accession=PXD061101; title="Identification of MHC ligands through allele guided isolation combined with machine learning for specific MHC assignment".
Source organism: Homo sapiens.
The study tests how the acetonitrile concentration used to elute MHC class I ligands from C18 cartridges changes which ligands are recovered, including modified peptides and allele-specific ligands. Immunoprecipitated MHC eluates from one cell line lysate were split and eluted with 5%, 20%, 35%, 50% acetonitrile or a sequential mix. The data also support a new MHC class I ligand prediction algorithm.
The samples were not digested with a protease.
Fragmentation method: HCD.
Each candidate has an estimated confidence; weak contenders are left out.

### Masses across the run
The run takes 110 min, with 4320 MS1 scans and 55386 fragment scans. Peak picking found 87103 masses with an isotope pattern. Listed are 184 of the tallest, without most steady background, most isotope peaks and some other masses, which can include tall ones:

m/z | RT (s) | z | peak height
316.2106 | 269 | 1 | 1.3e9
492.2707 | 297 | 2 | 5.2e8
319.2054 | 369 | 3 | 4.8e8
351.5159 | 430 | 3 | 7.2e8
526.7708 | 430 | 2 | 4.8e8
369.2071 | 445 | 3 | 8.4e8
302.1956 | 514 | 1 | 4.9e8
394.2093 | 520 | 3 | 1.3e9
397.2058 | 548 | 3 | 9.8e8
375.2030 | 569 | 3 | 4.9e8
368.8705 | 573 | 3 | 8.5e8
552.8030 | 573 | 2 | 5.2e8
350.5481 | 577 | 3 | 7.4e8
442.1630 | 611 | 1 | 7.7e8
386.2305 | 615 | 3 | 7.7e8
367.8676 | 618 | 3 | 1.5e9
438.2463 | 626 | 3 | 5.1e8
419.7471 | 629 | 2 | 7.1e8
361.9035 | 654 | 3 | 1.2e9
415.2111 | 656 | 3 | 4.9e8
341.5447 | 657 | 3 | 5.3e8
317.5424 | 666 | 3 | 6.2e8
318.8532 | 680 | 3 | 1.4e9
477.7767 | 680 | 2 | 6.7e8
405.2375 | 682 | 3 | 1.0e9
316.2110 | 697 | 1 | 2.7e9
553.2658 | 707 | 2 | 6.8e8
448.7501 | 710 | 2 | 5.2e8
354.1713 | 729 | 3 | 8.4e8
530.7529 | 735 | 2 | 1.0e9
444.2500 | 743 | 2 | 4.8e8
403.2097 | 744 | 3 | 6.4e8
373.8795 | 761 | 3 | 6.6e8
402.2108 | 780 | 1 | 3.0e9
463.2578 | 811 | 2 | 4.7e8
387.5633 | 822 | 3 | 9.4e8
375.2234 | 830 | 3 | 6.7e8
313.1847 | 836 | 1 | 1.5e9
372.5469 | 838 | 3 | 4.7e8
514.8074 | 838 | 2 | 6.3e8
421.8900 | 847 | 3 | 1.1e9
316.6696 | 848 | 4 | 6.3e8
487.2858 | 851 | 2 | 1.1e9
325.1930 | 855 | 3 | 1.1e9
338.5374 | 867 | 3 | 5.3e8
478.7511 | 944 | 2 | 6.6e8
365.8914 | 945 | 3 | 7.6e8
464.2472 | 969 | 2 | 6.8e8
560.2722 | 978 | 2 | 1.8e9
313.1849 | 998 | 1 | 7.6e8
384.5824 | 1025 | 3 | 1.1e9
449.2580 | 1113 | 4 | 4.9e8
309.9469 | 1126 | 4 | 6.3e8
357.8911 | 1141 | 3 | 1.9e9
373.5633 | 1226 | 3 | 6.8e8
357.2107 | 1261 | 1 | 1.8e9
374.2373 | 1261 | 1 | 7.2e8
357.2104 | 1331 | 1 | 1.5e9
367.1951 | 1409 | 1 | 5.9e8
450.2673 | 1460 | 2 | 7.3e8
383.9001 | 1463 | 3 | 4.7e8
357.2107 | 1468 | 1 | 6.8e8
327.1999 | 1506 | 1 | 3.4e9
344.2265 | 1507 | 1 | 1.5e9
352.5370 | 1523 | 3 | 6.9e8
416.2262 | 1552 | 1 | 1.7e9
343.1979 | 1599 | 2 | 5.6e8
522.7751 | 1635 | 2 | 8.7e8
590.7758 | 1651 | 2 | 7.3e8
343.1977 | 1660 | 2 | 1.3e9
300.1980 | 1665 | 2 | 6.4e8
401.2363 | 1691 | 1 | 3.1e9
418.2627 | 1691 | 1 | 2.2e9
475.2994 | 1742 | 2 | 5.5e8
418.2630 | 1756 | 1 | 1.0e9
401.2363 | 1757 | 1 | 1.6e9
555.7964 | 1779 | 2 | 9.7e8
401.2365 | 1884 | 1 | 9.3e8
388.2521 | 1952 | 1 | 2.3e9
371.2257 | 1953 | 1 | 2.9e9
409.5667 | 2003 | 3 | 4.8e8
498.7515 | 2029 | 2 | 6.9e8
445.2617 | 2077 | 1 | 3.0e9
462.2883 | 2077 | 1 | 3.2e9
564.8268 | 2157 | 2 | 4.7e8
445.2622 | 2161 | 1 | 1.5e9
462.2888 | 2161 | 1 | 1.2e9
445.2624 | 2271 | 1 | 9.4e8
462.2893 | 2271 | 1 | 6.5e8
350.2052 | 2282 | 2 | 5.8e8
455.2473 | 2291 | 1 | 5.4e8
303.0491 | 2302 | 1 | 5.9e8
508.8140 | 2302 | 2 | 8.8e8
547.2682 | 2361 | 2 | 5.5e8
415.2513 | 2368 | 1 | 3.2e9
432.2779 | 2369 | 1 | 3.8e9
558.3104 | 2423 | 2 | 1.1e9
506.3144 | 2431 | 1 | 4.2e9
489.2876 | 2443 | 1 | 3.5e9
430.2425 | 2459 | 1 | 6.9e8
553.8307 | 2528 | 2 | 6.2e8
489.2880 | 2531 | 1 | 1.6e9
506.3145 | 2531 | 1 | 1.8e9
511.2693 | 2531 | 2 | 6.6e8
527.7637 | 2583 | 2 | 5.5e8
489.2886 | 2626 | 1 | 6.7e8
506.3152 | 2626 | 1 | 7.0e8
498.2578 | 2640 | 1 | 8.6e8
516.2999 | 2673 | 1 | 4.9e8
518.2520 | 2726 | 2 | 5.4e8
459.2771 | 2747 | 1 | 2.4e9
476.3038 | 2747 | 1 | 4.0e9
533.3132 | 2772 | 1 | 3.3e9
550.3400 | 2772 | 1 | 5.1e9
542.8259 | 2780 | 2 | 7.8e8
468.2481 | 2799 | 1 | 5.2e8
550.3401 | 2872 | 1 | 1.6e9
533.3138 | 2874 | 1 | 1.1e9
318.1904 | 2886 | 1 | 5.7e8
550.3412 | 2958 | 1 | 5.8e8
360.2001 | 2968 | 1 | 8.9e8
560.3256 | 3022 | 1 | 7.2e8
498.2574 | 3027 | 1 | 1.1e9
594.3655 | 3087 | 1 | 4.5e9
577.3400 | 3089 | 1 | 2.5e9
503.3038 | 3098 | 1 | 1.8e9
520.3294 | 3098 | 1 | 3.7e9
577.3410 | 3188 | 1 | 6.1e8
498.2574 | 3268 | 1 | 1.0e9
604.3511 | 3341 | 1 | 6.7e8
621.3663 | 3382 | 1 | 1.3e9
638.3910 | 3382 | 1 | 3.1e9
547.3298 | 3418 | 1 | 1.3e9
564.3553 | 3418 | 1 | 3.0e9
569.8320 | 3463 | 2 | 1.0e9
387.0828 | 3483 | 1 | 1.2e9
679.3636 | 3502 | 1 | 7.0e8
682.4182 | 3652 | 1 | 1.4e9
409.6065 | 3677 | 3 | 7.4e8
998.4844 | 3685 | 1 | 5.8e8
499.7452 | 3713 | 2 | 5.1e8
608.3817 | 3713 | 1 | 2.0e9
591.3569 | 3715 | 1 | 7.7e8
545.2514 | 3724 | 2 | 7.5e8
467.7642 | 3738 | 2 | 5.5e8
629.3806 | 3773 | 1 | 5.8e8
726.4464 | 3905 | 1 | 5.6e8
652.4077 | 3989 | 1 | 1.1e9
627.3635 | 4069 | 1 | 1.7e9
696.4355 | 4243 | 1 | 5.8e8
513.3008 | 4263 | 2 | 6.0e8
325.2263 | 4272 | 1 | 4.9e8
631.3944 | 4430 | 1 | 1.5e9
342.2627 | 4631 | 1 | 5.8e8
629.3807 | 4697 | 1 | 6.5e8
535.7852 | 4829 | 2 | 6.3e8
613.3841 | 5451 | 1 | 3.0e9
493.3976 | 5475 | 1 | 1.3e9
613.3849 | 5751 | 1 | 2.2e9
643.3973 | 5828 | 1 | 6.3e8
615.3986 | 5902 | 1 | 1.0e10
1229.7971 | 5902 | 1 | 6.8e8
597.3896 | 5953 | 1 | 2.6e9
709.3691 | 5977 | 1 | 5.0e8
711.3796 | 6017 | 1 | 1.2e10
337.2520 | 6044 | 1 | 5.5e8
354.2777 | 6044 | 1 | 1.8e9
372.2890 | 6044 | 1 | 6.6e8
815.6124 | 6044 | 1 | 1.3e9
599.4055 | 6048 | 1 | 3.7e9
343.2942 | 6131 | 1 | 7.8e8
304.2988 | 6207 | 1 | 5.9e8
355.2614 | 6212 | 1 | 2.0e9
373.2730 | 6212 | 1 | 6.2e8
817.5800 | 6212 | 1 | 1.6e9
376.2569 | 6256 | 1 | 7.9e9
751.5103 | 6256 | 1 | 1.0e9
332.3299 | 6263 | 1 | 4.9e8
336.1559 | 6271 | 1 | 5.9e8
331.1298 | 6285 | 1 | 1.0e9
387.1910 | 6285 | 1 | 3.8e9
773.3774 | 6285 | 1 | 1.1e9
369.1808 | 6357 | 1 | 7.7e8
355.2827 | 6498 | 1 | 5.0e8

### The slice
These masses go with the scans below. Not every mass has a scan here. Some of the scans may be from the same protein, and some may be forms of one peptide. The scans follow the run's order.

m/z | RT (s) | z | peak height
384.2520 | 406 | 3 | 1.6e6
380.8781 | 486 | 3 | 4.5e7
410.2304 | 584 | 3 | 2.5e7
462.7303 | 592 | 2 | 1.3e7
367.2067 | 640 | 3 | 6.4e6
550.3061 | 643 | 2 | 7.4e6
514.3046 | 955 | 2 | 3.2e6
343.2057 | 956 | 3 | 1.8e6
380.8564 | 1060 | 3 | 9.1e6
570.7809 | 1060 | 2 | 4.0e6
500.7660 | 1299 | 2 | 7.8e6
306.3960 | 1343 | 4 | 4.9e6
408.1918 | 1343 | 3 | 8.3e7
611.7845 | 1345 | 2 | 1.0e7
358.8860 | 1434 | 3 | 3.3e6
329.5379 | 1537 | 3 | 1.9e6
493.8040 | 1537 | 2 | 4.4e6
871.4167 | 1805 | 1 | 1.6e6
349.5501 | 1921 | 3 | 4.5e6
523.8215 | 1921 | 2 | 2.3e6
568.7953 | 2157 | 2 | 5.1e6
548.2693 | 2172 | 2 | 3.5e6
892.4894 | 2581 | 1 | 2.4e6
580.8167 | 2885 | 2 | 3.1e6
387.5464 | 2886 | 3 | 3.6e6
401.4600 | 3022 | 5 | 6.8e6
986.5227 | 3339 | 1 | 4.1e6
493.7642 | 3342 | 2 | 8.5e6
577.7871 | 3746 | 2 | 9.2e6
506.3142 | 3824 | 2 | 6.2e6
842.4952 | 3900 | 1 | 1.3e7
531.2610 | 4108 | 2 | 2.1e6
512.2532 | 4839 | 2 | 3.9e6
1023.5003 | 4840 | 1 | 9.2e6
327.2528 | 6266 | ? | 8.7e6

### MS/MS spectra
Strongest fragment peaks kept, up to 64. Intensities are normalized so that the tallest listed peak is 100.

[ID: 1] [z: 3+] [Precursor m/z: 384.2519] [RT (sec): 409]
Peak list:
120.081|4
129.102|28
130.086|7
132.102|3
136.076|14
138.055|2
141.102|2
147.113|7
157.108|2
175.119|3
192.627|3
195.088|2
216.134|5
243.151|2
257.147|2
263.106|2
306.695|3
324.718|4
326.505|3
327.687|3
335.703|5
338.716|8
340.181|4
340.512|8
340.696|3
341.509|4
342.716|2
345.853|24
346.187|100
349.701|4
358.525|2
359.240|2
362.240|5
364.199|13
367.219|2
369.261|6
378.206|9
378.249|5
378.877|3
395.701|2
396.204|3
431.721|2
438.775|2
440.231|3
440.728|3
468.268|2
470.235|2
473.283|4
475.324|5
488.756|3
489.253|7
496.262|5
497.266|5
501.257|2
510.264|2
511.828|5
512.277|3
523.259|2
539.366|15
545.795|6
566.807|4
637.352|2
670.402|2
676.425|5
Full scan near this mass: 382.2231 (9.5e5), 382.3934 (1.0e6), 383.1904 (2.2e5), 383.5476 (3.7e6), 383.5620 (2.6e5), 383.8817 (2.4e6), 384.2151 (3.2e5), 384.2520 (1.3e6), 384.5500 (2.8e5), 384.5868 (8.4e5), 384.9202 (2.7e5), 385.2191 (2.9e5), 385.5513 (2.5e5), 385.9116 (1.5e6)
Candidate sequences:
* RVLIGHISKK, secure
From: General transcription factor 3C polypeptide 4 (GTF3C4, Q9UKN8)
Labelled peaks:
120.081,b2-NH3 2+
129.102,y1-H2O
130.086,y1-NH3
147.113,y1
306.695,y5 2+
338.716,b6 2+
362.240,y3
369.261,b3
378.249,p-H2O 3+
438.775,b8 2+
475.324,y4
539.366,b5
676.425,b6

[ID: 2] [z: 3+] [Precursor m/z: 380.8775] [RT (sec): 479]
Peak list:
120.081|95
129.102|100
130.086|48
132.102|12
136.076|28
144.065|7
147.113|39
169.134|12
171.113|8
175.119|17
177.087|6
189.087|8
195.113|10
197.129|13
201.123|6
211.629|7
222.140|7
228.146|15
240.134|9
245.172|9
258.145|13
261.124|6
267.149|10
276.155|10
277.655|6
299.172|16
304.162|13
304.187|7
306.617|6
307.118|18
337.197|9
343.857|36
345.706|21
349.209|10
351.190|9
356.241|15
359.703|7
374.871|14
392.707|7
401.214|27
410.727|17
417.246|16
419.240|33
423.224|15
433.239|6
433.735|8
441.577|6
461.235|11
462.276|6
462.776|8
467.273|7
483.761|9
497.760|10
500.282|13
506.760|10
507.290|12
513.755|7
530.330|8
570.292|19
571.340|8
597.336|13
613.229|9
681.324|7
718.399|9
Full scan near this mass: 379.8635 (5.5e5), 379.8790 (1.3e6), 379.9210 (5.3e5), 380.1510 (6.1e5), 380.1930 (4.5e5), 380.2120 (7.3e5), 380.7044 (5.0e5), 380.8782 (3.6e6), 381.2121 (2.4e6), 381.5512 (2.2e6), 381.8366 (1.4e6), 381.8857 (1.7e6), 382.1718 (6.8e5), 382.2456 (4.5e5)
Candidate sequences:
* RAKSQFFEK, secure
From: Pre-mRNA cleavage complex 2 protein Pcf11 (PCF11, O94913)
Labelled peaks:
120.081,F immonium
129.102,y1-H2O
130.086,y1-NH3
147.113,y1
222.140,b4 2+
228.146,b2
258.145,y2-H2O
276.155,y2
277.655,b5-NH3 2+
351.190,b6-NH3 2+
356.241,b3
359.703,b6 2+
374.871,p-H2O 3+
423.224,y3
433.239,b7 2+
483.761,y8-H2O 2+
497.760,b8 2+
570.292,y4
681.324,y5-NH3
718.399,b6

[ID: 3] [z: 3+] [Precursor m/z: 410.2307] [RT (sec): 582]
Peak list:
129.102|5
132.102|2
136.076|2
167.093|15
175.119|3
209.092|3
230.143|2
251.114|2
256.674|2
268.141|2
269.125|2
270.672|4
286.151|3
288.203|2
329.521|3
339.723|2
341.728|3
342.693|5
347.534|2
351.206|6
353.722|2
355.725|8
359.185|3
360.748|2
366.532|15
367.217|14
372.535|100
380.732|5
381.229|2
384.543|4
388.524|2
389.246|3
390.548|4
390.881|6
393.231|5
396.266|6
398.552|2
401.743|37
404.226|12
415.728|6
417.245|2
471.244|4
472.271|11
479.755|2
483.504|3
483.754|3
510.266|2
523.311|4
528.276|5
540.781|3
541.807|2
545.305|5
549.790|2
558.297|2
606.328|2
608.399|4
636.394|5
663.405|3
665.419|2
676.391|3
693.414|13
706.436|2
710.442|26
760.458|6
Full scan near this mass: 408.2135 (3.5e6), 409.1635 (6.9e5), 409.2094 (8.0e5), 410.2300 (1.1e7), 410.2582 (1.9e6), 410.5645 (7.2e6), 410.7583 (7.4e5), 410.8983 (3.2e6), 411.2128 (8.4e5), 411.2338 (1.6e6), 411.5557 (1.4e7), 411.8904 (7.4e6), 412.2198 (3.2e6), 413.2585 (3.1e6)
Candidate sequences:
* ERLERQERL, secure
From: Protein enabled homolog (ENAH, Q8N8S7)
Labelled peaks:
132.102,y1
268.141,b2-H2O
269.125,b2-NH3
286.151,b2
288.203,y2
342.693,b5 2+
351.206,y5 2+
367.217,y8 3+
381.229,b3-H2O
404.226,p-H2O 3+
415.728,y6 2+
417.245,y3
471.244,b7 2+
472.271,y7 2+
510.266,b4-H2O
528.276,b4
540.781,b8-NH3 2+
541.807,y8-NH3 2+
545.305,y4

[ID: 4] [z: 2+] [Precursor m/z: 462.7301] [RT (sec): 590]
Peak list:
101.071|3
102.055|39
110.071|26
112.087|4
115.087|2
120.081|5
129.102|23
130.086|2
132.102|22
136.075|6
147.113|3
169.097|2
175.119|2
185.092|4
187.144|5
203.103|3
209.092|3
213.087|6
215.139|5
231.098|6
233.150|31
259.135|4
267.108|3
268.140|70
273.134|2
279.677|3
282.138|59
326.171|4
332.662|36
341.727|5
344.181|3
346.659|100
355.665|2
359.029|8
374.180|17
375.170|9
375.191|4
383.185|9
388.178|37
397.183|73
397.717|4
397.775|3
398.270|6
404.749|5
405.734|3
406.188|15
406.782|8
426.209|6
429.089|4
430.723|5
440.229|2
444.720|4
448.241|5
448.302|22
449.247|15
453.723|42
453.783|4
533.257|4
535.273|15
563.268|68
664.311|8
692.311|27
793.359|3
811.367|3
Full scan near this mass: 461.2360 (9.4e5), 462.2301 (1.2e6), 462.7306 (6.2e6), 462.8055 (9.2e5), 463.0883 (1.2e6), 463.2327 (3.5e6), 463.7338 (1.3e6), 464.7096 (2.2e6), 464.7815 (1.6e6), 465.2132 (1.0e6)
Candidate sequences:
* (-17.03)-QRASHETL, secure
From: Centromere protein O (CENPO, Q9BU64)
Labelled peaks:
101.071,Q immonium
102.055,E immonium
110.071,H immonium
112.087,R-NH3 immonium
132.102,y1
203.103,int ET-CO
213.087,int ET-H2O
215.139,y2-H2O
231.098,int ET
233.150,y2
267.108,int HE
268.140,b2
273.134,b5-H2O 2+
282.138,b5 2+
344.181,y3-H2O
346.659,b6 2+
388.178,b7-H2O 2+
397.183,b7 2+
426.209,b4
453.723,p-H2O 2+
535.273,a5
563.268,b5
664.311,a6
692.311,b6
793.359,b7

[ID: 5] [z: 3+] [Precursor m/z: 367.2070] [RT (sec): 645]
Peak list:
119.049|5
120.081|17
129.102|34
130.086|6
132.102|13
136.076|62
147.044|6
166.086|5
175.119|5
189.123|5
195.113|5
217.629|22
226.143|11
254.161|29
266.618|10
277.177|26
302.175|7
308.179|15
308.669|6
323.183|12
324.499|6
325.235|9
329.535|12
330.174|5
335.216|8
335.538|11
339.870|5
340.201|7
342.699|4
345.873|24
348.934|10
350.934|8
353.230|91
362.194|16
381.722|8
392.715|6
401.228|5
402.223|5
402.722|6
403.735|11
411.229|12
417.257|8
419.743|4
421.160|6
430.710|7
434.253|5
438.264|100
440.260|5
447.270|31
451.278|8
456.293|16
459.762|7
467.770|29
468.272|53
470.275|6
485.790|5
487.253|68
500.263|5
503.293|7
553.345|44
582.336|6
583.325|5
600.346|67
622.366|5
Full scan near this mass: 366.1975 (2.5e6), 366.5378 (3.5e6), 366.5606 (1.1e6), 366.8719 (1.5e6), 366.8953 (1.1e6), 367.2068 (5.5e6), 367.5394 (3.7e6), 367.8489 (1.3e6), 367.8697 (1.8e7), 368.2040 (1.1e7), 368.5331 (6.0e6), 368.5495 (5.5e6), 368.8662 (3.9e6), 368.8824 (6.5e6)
Candidate sequences:
* RPVM(+15.99)PSRQI, probable
From: FAS-associated factor 1 (FAF1, Q9UNN5)
Labelled peaks:
132.102,y1
254.161,b2
325.235,a3
335.216,b3-H2O
345.873,p-CH4SO 3+
353.230,b3
500.263,b4
503.293,y4
582.336,y5-H2O
583.325,y5-NH3
600.346,y5

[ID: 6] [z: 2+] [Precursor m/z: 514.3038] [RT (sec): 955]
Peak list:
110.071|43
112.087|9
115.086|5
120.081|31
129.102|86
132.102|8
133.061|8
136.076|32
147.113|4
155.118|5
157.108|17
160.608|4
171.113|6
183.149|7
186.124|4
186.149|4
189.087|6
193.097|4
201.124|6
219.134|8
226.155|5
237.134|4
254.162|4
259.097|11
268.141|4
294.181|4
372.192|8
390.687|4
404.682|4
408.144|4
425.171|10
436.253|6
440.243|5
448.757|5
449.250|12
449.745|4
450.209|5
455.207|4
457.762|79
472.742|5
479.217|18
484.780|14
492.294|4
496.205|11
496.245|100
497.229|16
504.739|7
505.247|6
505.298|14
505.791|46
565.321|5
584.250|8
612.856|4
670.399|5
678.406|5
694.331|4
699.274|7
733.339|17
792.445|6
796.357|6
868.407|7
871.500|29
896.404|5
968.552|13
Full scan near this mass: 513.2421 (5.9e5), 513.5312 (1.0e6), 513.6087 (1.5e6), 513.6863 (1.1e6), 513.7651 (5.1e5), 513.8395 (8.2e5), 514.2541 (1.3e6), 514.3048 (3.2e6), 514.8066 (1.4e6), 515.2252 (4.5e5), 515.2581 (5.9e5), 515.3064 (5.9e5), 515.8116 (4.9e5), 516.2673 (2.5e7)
Candidate sequences:
* RPTARINSI, secure
From: Mediator of RNA polymerase II transcription subunit 23 (MED23, Q9ULK4)
Labelled peaks:
112.087,R-NH3 immonium
132.102,y1
201.124,y2-H2O
219.134,y2
237.134,b2-NH3
254.162,b2
436.253,y8 2+
440.243,b8-NH3 2+
448.757,b8 2+
505.298,p-H2O 2+
505.791,p-NH3 2+
565.321,b5-NH3
678.406,b6-NH3
792.445,b7-NH3
871.500,y8

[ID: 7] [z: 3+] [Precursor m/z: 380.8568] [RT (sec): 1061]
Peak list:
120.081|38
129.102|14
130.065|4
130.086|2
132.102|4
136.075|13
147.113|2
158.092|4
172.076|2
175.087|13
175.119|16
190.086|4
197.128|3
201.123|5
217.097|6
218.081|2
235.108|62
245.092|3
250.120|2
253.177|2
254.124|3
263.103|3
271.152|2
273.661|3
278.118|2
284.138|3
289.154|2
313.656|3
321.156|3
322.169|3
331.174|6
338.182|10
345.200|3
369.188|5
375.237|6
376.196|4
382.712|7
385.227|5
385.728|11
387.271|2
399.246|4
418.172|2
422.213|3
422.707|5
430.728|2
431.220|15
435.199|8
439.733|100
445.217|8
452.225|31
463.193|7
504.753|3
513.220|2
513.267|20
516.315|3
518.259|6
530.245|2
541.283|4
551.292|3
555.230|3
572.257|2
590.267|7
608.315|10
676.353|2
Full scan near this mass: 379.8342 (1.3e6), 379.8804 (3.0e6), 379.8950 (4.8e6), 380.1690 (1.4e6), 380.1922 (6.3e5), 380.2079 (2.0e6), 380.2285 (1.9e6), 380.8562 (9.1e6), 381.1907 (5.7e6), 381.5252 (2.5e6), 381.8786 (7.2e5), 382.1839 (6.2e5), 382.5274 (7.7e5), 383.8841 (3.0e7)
Candidate sequences:
* DFNRGVNYR, secure
From: Deoxyhypusine synthase (DHPS, P49366)
Labelled peaks:
120.081,F immonium
136.075,Y immonium
158.092,y1-NH3
175.119,y1
235.108,a2
245.092,b2-H2O
263.103,b2
271.152,int NR
321.156,y2-NH3
338.182,y2
382.712,y6 2+
431.220,y7-NH3 2+
435.199,y3-NH3
439.733,y7 2+
452.225,y3
504.753,y8-NH3 2+
513.267,y8 2+
551.292,y4
572.257,b5-H2O
590.267,b5
608.315,y5

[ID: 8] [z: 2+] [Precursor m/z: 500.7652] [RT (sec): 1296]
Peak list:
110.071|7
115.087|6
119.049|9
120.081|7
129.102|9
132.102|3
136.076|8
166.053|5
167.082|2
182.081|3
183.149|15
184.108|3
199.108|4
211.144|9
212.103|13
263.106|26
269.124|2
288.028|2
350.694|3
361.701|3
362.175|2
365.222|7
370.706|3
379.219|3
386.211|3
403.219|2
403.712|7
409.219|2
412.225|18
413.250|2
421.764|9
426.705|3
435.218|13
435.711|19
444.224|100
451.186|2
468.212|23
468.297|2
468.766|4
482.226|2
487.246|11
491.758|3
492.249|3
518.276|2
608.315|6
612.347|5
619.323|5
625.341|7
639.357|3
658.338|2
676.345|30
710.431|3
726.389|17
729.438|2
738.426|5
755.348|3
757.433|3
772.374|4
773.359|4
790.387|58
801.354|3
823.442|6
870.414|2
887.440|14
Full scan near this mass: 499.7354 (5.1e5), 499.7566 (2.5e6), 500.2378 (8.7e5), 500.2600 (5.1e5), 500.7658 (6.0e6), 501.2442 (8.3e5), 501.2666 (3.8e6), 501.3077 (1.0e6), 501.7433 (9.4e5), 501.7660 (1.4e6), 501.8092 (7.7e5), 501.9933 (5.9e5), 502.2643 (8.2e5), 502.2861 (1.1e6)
Candidate sequences:
* LPNGTRVPM(+15.99), secure
From: Serine/threonine-protein kinase pim-1 (PIM1, P11309)
Labelled peaks:
166.053,y1
183.149,a2
184.108,int PN-CO
199.108,y2-CH4SO
211.144,b2
212.103,int PN
263.106,y2
269.124,int PNG
362.175,y3
412.225,y8-CH4SO 2+
435.218,y8-H2O 2+
435.711,y8-NH3 2+
444.224,y8 2+
468.766,p-CH4SO 2+
491.758,p-H2O 2+
492.249,p-NH3 2+
518.276,y4
612.347,y6-CH4SO
619.323,y5
625.341,int PNGTRV
639.357,b6
658.338,y6-H2O
676.345,y6
710.431,a7
726.389,y7-CH4SO
738.426,b7
772.374,y7-H2O
773.359,y7-NH3
790.387,y7
823.442,y8-CH4SO
870.414,y8-NH3
887.440,y8

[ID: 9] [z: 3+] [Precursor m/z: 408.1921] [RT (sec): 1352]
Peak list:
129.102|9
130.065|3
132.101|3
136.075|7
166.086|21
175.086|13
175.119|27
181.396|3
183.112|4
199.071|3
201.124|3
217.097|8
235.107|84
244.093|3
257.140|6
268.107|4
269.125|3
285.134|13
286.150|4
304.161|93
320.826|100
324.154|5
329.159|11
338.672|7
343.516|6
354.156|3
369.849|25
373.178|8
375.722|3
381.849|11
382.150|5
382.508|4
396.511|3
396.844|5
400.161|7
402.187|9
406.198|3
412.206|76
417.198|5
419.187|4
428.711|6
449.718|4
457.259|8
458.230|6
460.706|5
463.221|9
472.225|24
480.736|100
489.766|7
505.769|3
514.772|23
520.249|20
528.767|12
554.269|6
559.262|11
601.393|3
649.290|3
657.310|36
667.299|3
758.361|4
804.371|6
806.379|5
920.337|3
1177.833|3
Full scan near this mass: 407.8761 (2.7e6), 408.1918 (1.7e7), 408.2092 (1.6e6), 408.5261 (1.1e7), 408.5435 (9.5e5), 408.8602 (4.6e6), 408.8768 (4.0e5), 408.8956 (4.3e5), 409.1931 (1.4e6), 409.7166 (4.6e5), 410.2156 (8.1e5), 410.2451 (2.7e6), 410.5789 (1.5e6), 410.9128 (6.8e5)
Candidate sequences:
* DFHFRTDER, secure
From: Targeting protein for Xklp2 (TPX2, Q9ULW0)
Labelled peaks:
175.119,y1
235.107,a2
257.140,int FH-CO
285.134,int FH
286.150,y2-H2O
304.161,y2
320.826,y7 3+
338.672,y5 2+
369.849,y8 3+
382.150,b3-H2O
400.161,b3
402.187,p-H2O 3+
412.206,y6 2+
419.187,y3
472.225,y7-NH3 2+
480.736,y7 2+
520.249,int FRTD
554.269,y8 2+
804.371,b6
806.379,y6-NH3

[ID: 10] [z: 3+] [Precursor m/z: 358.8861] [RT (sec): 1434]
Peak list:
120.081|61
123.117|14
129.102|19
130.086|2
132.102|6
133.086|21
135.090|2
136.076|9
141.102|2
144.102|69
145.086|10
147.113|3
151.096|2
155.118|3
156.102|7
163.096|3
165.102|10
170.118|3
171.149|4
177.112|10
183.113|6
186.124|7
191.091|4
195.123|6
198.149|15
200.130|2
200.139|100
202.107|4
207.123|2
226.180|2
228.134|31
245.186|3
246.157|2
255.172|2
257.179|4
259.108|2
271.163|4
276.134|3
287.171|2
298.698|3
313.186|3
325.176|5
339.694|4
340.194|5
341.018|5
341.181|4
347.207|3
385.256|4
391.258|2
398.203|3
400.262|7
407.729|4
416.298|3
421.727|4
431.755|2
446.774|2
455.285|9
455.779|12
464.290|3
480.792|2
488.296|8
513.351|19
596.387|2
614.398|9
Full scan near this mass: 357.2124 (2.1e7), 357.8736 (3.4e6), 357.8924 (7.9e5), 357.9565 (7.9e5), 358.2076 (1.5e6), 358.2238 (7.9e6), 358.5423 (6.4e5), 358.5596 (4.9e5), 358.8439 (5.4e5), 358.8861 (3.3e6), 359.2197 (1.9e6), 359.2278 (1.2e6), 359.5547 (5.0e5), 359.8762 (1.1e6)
Candidate sequences:
* FQGKTPLRK, secure
From: Targeting protein for Xklp2 (TPX2, Q9ULW0)
Labelled peaks:
120.081,F immonium
129.102,y1-H2O
130.086,y1-NH3
147.113,y1
186.124,int GK
200.139,y3-NH3 2+
257.179,y4 2+
259.108,b2-NH3
276.134,b2
287.171,int GKT
298.698,y5-H2O 2+
391.258,y7-H2O 2+
400.262,y7 2+
416.298,y3
455.285,y8-H2O 2+
455.779,y8-NH3 2+
464.290,y8 2+
513.351,y4
596.387,y5-H2O
614.398,y5

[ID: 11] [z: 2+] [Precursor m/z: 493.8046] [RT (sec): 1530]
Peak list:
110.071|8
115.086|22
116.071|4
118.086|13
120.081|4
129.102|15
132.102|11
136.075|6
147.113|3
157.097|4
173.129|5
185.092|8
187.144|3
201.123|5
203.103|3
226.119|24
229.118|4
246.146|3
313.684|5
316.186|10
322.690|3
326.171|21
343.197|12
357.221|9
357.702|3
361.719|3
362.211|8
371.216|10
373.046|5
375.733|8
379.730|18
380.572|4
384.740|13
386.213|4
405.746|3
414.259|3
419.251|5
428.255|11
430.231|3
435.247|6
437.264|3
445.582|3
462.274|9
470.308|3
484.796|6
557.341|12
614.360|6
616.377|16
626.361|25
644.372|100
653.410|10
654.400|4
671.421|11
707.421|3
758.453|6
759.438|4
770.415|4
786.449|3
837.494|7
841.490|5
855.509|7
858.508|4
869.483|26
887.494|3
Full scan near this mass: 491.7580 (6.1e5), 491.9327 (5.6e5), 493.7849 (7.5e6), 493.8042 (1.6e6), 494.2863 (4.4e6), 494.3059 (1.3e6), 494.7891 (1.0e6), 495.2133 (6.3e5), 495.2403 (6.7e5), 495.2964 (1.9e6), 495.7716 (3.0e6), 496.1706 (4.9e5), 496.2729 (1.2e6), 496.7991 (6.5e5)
Candidate sequences:
* KVRLSSPSI, secure
From: Host cell factor 1 (HCFC1, P51610)
Labelled peaks:
132.102,y1
201.123,y2-H2O
316.186,y3
371.216,y7-H2O 2+
375.733,b7-H2O 2+
384.740,b7 2+
419.251,b8-H2O 2+
428.255,b8 2+
484.796,p-H2O 2+
653.410,b6-H2O
654.400,b6-NH3
671.421,b6
759.438,y7
837.494,b8-H2O
841.490,y8-NH3
855.509,b8
858.508,y8

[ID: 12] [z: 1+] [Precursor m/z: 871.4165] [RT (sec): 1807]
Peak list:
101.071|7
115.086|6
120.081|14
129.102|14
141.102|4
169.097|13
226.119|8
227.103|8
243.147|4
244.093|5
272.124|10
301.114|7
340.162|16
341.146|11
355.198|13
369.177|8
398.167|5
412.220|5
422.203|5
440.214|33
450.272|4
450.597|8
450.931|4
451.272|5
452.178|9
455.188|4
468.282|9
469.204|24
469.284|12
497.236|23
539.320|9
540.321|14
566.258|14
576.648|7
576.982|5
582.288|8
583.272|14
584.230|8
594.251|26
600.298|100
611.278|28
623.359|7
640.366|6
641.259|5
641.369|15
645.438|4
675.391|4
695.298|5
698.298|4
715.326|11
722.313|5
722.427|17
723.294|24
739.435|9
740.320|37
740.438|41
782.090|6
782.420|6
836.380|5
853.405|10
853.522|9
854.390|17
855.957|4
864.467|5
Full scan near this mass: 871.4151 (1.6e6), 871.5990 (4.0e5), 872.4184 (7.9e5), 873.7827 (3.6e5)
Candidate sequences:
* VGDPAGNEL, secure
From: tRNA-dihydrouridine(47) synthase [NAD(P)(+)]-like (DUS3L, Q96G46)
Labelled peaks:
129.102,a2
141.102,int PA-CO
169.097,int PA
226.119,int PAG
244.093,int NE
272.124,b3
301.114,int GNE
340.162,int PAGN
341.146,int GDPA
369.177,b4
412.220,a5
422.203,b5-H2O
440.214,b5
469.204,int PAGNE
497.236,b6
582.288,y6-H2O
583.272,y6-NH3
594.251,b7-NH3
600.298,y6
611.278,b7
698.298,y7-NH3
715.326,y7
722.313,b8-H2O
723.294,b8-NH3
740.320,b8
853.405,p-H2O
854.390,p-NH3

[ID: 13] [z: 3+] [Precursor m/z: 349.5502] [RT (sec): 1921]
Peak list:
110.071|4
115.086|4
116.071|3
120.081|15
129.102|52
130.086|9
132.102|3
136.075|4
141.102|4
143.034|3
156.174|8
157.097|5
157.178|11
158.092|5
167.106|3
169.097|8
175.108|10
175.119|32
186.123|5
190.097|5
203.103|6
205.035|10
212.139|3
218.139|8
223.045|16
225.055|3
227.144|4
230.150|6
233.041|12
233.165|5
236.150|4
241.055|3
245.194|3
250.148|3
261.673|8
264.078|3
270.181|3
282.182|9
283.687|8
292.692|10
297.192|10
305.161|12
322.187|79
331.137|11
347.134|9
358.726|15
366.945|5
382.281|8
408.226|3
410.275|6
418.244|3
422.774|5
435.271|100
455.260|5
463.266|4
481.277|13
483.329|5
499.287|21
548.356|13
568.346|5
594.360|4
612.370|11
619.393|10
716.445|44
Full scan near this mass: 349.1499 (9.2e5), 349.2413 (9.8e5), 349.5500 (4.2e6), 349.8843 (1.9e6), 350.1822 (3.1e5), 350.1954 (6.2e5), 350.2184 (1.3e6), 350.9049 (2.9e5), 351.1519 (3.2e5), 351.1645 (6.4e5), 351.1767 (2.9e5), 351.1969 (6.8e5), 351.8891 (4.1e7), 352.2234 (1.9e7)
Candidate sequences:
* TTKPAIIFR, secure
From: Host cell factor 1 (HCFC1, P51610)
Labelled peaks:
120.081,F immonium
141.102,int PA-CO
157.097,b3-H2O 2+
158.092,y1-NH3
169.097,int PA
175.108,a2
175.119,y1
203.103,b2
212.139,int TK-H2O
218.139,y3 2+
230.150,int TK
250.148,b5 2+
282.182,int PAI
297.192,int KPA
305.161,y2-NH3
322.187,y2
358.726,y6 2+
410.275,int KPAI
418.244,y3-NH3
422.774,y7 2+
435.271,y3
481.277,b5-H2O
499.287,b5
548.356,y4
594.360,b6-H2O
612.370,b6
619.393,y5
716.445,y6

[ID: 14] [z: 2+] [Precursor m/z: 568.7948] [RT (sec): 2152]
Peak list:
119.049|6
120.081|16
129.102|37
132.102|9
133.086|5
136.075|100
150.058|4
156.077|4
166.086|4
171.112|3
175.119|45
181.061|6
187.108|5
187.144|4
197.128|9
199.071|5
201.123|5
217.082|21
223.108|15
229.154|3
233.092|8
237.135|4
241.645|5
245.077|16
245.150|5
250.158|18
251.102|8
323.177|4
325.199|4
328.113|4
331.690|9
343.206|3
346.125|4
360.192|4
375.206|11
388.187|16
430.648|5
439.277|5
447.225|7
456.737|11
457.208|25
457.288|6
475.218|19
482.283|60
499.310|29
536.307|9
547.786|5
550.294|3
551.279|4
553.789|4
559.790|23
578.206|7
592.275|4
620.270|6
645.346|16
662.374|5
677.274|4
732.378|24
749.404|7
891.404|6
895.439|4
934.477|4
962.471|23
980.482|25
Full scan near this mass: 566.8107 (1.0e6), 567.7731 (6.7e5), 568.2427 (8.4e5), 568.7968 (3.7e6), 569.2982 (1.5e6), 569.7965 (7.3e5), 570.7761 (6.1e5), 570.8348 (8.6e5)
Candidate sequences:
* (-17.03)-QLYSYPARR, secure
From: Zinc finger protein ubi-d4 (DPF2, Q92785)
Labelled peaks:
136.075,Y immonium
175.119,y1
197.128,a2
223.108,int YS-CO
233.092,int YS-H2O
241.645,y4-NH3 2+
250.158,y4 2+
251.102,int YS
323.177,y5-NH3 2+
325.199,int PAR
331.690,y5 2+
360.192,a3
375.206,y6 2+
388.187,b3
447.225,a4
456.737,y7 2+
457.208,b4-H2O
475.218,b4
482.283,y4-NH3
499.310,y4
559.790,p-H2O 2+
620.270,b5-H2O
645.346,y5-NH3
662.374,y5
732.378,y6-NH3
749.404,y6
895.439,y7-NH3
934.477,a8
962.471,b8

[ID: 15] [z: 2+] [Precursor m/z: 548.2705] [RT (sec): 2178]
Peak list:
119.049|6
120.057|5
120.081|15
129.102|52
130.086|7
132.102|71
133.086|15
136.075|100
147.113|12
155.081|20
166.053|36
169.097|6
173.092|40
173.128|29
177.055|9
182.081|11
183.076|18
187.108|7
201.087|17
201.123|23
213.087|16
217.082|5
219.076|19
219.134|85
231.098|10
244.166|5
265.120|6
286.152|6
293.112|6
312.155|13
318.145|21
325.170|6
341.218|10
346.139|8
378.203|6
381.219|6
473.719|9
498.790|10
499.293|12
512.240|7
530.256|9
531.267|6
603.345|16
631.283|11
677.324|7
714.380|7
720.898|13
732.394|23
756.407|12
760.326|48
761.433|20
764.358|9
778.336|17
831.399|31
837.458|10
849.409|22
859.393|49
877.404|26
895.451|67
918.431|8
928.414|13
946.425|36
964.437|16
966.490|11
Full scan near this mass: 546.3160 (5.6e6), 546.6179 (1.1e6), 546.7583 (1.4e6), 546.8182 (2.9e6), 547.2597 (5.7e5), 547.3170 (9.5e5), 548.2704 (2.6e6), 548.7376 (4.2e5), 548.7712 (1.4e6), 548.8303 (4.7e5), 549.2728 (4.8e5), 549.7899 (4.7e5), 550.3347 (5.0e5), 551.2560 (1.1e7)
Candidate sequences:
* EAYEREVSL, secure
From: Zinc finger protein 3 (ZNF3, P17036)
Labelled peaks:
132.102,y1
136.075,Y immonium
169.097,int VS-H2O
173.092,a2
183.076,b2-H2O
187.108,int VS
201.087,b2
201.123,y2-H2O
219.134,y2
265.120,int YE-CO
286.152,int ER
293.112,int YE
346.139,b3-H2O
473.719,b8-H2O 2+
603.345,y5
631.283,b5-H2O
714.380,y6-H2O
732.394,y6
760.326,b6-H2O
778.336,b6
849.409,a7
859.393,b7-H2O
877.404,b7
895.451,y7
946.425,b8-H2O
964.437,b8
966.490,y8

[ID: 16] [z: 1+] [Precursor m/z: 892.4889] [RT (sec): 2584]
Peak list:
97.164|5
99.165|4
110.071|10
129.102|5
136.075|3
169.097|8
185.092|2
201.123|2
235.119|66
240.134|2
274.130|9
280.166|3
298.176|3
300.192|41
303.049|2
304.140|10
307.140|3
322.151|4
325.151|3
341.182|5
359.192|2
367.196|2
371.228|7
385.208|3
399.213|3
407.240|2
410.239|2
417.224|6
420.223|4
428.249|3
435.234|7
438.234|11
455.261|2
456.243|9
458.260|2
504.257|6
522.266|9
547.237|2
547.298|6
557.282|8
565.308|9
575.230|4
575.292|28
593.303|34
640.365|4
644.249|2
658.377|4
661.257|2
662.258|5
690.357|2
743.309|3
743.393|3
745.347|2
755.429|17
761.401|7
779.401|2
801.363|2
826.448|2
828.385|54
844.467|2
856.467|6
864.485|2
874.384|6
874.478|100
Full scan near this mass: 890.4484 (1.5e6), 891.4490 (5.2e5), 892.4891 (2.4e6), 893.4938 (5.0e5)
Candidate sequences:
* HPSLSAPAL, secure
From: CREB-regulated transcription coactivator 2 (CRTC2, Q53ET0)
Labelled peaks:
110.071,H immonium
169.097,int AP
185.092,int PS
201.123,int SL
235.119,b2
240.134,int APA
280.166,int PSL-H2O
298.176,int PSL
300.192,y3
322.151,b3
359.192,int SLSA
371.228,y4
385.208,int PSLS
407.240,a4
417.224,b4-H2O
435.234,b4
456.243,int PSLSA
458.260,y5
504.257,b5-H2O
522.266,b5
565.308,a6
575.292,b6-H2O
593.303,b6
640.365,y7-H2O
658.377,y7
690.357,b7
755.429,y8
761.401,b8
874.478,p-H2O

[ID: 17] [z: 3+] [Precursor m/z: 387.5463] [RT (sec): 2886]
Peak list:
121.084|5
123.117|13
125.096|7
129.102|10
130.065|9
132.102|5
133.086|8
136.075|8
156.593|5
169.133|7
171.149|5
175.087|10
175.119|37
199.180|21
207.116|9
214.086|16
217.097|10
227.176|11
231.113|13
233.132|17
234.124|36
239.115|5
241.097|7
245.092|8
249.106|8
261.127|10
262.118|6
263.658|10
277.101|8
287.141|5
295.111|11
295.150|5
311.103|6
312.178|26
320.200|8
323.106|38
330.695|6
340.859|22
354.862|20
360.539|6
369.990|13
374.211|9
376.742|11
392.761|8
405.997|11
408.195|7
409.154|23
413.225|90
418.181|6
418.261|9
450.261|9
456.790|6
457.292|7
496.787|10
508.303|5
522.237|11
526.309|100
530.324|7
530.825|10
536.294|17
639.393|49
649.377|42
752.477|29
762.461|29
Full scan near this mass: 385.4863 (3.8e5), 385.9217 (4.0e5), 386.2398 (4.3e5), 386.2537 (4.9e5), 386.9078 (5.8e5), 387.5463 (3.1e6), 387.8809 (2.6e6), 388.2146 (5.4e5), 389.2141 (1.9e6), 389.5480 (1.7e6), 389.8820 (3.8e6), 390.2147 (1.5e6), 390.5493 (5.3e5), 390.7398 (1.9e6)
Candidate sequences:
* NFM(+15.99)LIITHR, secure
From: FAS-associated factor 1 (FAF1, Q9UNN5)
Labelled peaks:
156.593,y2 2+
175.119,y1
199.180,int LI-CO
207.116,y3 2+
227.176,int LI
233.132,int M(+15.99)L-CO
234.124,a2
239.115,int TH
245.092,b2-NH3
261.127,int M(+15.99)L
262.118,b2
263.658,y4 2+
295.111,int FM(+15.99)
295.150,y2-NH3
312.178,y2
320.200,y5 2+
374.211,int M(+15.99)LI
376.742,y6 2+
408.195,int FM(+15.99)L
409.154,b3
413.225,y3
418.261,y7-CH4SO 2+
450.261,y7 2+
508.303,y4-H2O
522.237,b4
526.309,y4
639.393,y5
752.477,y6

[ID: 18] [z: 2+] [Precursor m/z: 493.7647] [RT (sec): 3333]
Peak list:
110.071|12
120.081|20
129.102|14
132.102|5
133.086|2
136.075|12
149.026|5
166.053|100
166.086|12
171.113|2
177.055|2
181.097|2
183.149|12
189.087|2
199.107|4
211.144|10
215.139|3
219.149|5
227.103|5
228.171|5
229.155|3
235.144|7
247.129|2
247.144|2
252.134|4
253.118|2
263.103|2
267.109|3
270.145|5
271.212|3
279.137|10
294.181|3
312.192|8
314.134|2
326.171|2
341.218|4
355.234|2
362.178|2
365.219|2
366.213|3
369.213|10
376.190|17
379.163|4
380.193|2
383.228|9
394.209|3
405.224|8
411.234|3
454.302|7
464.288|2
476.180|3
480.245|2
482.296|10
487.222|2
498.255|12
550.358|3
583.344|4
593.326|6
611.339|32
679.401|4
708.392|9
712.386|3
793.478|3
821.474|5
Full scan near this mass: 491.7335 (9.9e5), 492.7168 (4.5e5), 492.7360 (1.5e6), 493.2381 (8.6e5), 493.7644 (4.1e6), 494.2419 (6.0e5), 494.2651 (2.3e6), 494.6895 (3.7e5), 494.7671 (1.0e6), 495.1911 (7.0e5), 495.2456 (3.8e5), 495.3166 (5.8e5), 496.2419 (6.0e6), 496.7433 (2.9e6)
Candidate sequences:
* LPTAVEPLM(+15.99), secure
From: PHD finger protein 3 (PHF3, Q92576)
Labelled peaks:
166.053,y1
171.113,int AV
181.097,int PT-H2O
183.149,a2
199.107,int PT
211.144,b2
215.139,y2-CH4SO
227.103,int EP
252.134,int PTA-H2O
270.145,int PTA
279.137,y2
294.181,b3-H2O
312.192,b3
326.171,int VEP
355.234,a4
365.219,b4-H2O
369.213,int PTAV
376.190,y3
383.228,b4
454.302,a5
464.288,b5-H2O
482.296,b5
487.222,y4-H2O
498.255,int PTAVE
583.344,a6
593.326,b6-H2O
611.339,b6
708.392,b7
712.386,y7-CH4SO
793.478,a8
821.474,b8

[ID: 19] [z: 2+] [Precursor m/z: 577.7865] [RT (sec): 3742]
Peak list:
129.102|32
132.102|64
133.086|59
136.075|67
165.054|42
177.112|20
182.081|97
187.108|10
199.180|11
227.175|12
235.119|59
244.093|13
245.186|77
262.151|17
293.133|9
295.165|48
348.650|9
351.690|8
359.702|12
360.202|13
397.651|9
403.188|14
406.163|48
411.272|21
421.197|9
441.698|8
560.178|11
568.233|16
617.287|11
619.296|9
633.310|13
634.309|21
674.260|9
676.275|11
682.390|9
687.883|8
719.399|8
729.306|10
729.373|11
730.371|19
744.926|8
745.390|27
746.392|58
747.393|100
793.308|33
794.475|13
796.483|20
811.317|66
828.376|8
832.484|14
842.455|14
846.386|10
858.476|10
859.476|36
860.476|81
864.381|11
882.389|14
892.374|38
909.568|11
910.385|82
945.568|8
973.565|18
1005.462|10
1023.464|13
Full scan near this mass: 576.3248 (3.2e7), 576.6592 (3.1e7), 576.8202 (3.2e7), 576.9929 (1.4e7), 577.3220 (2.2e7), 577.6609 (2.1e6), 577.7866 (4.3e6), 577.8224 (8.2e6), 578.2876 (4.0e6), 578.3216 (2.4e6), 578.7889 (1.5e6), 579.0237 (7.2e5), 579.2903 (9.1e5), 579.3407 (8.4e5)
Candidate sequences:
* HPWM(+15.99)QDVLL, secure
From: Serine/threonine-protein kinase pim-1 (PIM1, P11309)
Labelled peaks:
132.102,y1
227.175,y2-H2O
235.119,b2
245.186,y2
348.650,b5 2+
397.651,b6-NH3 2+
403.188,b3-H2O
406.163,b6 2+
421.197,b3
568.233,b4
674.260,int PWM(+15.99)QD
793.308,b6-H2O
811.317,b6
846.386,b7-CH4SO
882.389,a7
892.374,b7-H2O
910.385,b7
1005.462,b8-H2O
1023.464,b8

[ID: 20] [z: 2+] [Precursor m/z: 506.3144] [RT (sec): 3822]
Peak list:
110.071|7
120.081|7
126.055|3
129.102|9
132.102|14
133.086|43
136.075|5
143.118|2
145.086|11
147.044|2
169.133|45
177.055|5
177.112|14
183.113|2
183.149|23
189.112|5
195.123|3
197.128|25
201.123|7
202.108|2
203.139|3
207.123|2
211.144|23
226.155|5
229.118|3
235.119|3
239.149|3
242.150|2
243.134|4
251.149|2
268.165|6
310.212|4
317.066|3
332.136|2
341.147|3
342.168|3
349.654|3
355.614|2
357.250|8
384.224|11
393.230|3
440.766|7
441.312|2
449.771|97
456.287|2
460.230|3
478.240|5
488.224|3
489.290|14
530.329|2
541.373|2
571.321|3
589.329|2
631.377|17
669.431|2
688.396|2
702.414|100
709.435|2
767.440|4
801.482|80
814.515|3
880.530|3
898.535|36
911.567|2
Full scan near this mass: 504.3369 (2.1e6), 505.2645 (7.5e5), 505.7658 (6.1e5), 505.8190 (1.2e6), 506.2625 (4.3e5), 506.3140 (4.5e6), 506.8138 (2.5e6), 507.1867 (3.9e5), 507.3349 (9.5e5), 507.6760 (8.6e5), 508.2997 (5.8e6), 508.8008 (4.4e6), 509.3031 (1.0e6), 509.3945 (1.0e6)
Candidate sequences:
* LPVATRLEL, secure
From: Transmembrane 9 superfamily member 4 (TM9SF4, Q92544)
Labelled peaks:
132.102,y1
169.133,int PV-CO
183.149,a2
197.128,int PV
211.144,b2
243.134,y2-H2O
268.165,int PVA
310.212,b3
440.766,b8 2+
449.771,y8 2+
530.329,y4
631.377,y5
702.414,y6
801.482,y7
880.530,b8
898.535,y8

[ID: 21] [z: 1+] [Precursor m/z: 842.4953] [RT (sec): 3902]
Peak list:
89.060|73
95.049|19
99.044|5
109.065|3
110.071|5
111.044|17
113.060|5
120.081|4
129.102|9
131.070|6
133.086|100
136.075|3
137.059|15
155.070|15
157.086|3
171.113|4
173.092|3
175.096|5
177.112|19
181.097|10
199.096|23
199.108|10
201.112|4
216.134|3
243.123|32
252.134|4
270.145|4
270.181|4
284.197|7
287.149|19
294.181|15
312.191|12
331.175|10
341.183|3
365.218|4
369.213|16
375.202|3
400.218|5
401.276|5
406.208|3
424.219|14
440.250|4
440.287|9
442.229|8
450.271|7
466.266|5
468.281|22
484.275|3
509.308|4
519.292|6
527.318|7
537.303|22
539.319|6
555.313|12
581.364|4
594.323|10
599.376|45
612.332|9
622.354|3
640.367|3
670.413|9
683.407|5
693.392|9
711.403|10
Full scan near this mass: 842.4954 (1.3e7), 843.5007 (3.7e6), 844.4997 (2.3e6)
Candidate sequences:
* TAAPTIGVL, secure
From: Ergosterol biosynthetic protein 28 homolog (ERG28, Q9UKR5)
Labelled peaks:
173.092,b2
216.134,a3
252.134,int APT-H2O
270.145,int APT
270.181,y3-H2O
294.181,int PTI-H2O
312.191,int PTI
341.183,b4
369.213,int PTIG
401.276,y4
424.219,b5-H2O
442.229,b5
468.281,int PTIGV
527.318,a6
537.303,b6-H2O
555.313,b6
581.364,y6-H2O
594.323,b7-H2O
599.376,y6
612.332,b7
670.413,y7
683.407,a8
693.392,b8-H2O
711.403,b8

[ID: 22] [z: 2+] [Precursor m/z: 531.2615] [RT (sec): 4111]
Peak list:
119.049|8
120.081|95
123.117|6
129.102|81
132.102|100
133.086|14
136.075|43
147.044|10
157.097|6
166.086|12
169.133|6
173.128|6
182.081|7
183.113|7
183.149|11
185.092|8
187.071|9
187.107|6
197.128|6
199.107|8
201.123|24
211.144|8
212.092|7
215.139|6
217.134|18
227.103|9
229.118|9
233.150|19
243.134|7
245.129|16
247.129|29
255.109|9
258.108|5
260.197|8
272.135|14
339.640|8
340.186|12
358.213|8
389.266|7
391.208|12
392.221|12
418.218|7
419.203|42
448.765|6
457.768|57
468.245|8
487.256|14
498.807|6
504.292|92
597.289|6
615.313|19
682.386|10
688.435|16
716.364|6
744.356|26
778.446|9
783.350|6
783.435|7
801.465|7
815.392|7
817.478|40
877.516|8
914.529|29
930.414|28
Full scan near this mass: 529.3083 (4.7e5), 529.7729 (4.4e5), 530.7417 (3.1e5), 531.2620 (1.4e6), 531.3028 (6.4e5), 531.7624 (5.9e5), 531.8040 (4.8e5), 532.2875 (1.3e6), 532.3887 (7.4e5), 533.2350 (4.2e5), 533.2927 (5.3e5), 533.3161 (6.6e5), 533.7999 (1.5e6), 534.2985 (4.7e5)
Candidate sequences:
* FPLEQEADL, secure
From: Ankyrin repeat and LEM domain-containing protein 2 (ANKLE2, Q86XL3)
Labelled peaks:
120.081,F immonium
132.102,y1
217.134,a2
229.118,y2-H2O
245.129,b2
247.129,y2
340.186,int PLE
358.213,b3
468.245,int PLEQ
487.256,b4
597.289,int PLEQE
615.313,b5
716.364,a6
744.356,b6
815.392,b7
930.414,b8

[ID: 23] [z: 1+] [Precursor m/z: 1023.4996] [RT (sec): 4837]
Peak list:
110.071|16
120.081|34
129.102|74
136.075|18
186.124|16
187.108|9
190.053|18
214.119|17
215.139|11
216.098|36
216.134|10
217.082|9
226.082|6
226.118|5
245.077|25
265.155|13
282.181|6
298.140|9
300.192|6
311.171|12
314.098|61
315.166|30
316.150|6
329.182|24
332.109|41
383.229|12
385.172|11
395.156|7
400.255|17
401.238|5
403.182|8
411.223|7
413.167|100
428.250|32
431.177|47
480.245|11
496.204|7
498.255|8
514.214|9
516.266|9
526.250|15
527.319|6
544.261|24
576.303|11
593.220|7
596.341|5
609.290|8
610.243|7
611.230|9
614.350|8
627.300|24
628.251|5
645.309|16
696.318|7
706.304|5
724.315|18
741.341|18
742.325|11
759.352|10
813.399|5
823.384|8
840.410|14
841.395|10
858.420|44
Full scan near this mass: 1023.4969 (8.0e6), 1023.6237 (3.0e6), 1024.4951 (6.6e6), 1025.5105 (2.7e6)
Candidate sequences:
* DESVLTNVF, secure
From: FAS-associated factor 1 (FAF1, Q9UNN5)
Labelled peaks:
120.081,F immonium
186.124,int NV-CO
187.108,int SV
214.119,int NV
215.139,int LT
216.098,int TN
217.082,a2
245.077,b2
265.155,y2
282.181,int SVL-H2O
298.140,int ESV-H2O
300.192,int SVL
311.171,int LTN-H2O
315.166,int TNV
316.150,int ESV
329.182,int LTN
332.109,b3
401.238,int SVLT
403.182,a4
413.167,b4-H2O
428.250,int VLTN
431.177,b4
480.245,y4
516.266,a5
526.250,b5-H2O
544.261,b5
576.303,y5-NH3
627.300,b6-H2O
645.309,b6
741.341,b7-H2O
742.325,b7-NH3
759.352,b7
840.410,b8-H2O
841.395,b8-NH3
858.420,b8

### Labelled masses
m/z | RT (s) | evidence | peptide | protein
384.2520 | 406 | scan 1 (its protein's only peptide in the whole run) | RVLIGHISKK | GTF3C4 (rests on one peptide)
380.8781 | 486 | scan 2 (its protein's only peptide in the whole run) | RAKSQFFEK | PCF11 (rests on one peptide)
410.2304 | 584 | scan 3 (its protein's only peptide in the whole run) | ERLERQERL | ENAH (rests on one peptide)
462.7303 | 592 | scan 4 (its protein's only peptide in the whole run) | (-17.03)-QRASHETL | CENPO (rests on one peptide)
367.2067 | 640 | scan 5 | RPVM(+15.99)PSRQI | FAF1
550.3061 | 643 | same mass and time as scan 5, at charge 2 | RPVM(+15.99)PSRQI | FAF1
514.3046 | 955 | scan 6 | RPTARINSI | MED23
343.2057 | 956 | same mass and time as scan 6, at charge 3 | RPTARINSI | MED23
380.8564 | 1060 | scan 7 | DFNRGVNYR | DHPS
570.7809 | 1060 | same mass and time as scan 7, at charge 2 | DFNRGVNYR | DHPS
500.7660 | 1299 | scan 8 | LPNGTRVPM(+15.99) | PIM1
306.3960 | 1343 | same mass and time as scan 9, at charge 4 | DFHFRTDER | TPX2
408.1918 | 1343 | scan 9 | DFHFRTDER | TPX2
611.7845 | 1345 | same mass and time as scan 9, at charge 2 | DFHFRTDER | TPX2
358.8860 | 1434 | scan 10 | FQGKTPLRK | TPX2
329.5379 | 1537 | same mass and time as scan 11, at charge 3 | KVRLSSPSI | HCFC1
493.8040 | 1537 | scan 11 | KVRLSSPSI | HCFC1
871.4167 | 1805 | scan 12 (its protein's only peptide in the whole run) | VGDPAGNEL | DUS3L (rests on one peptide)
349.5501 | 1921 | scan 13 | TTKPAIIFR | HCFC1
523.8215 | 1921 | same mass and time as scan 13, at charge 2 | TTKPAIIFR | HCFC1
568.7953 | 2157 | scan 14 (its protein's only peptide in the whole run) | (-17.03)-QLYSYPARR | DPF2 (rests on one peptide)
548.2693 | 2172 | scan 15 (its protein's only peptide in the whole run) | EAYEREVSL | ZNF3 (rests on one peptide)
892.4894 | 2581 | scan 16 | HPSLSAPAL | CRTC2
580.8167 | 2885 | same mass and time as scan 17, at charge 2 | NFM(+15.99)LIITHR | FAF1
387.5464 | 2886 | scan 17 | NFM(+15.99)LIITHR | FAF1
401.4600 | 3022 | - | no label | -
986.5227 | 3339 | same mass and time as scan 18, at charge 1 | LPTAVEPLM(+15.99) | PHF3
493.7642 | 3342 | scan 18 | LPTAVEPLM(+15.99) | PHF3
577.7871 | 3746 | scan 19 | HPWM(+15.99)QDVLL | PIM1
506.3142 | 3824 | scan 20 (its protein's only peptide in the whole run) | LPVATRLEL | TM9SF4 (rests on one peptide)
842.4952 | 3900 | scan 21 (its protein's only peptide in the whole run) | TAAPTIGVL | ERG28 (rests on one peptide)
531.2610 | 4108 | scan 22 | FPLEQEADL | ANKLE2
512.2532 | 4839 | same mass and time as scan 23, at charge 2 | DESVLTNVF | FAF1
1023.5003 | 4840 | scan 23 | DESVLTNVF | FAF1
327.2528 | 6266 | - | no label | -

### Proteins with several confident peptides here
- Scans 5, 17 and 23: 3 peptides of FAS-associated factor 1 (FAF1, Q9UNN5). These scans cover residues 85-93, 193-201 and 382-390 of its 650 residues.
- Scans 8 and 19: 2 peptides of Serine/threonine-protein kinase pim-1 (PIM1, P11309). These scans cover residues 80-88 and 287-295 of its 313 residues.
- Scans 9 and 10: 2 peptides of Targeting protein for Xklp2 (TPX2, Q9ULW0). These scans cover residues 55-63 and 259-267 of its 747 residues.
- Scans 11 and 13: 2 peptides of Host cell factor 1 (HCFC1, P51610). These scans cover residues 1217-1225 and 1974-1982 of its 2035 residues.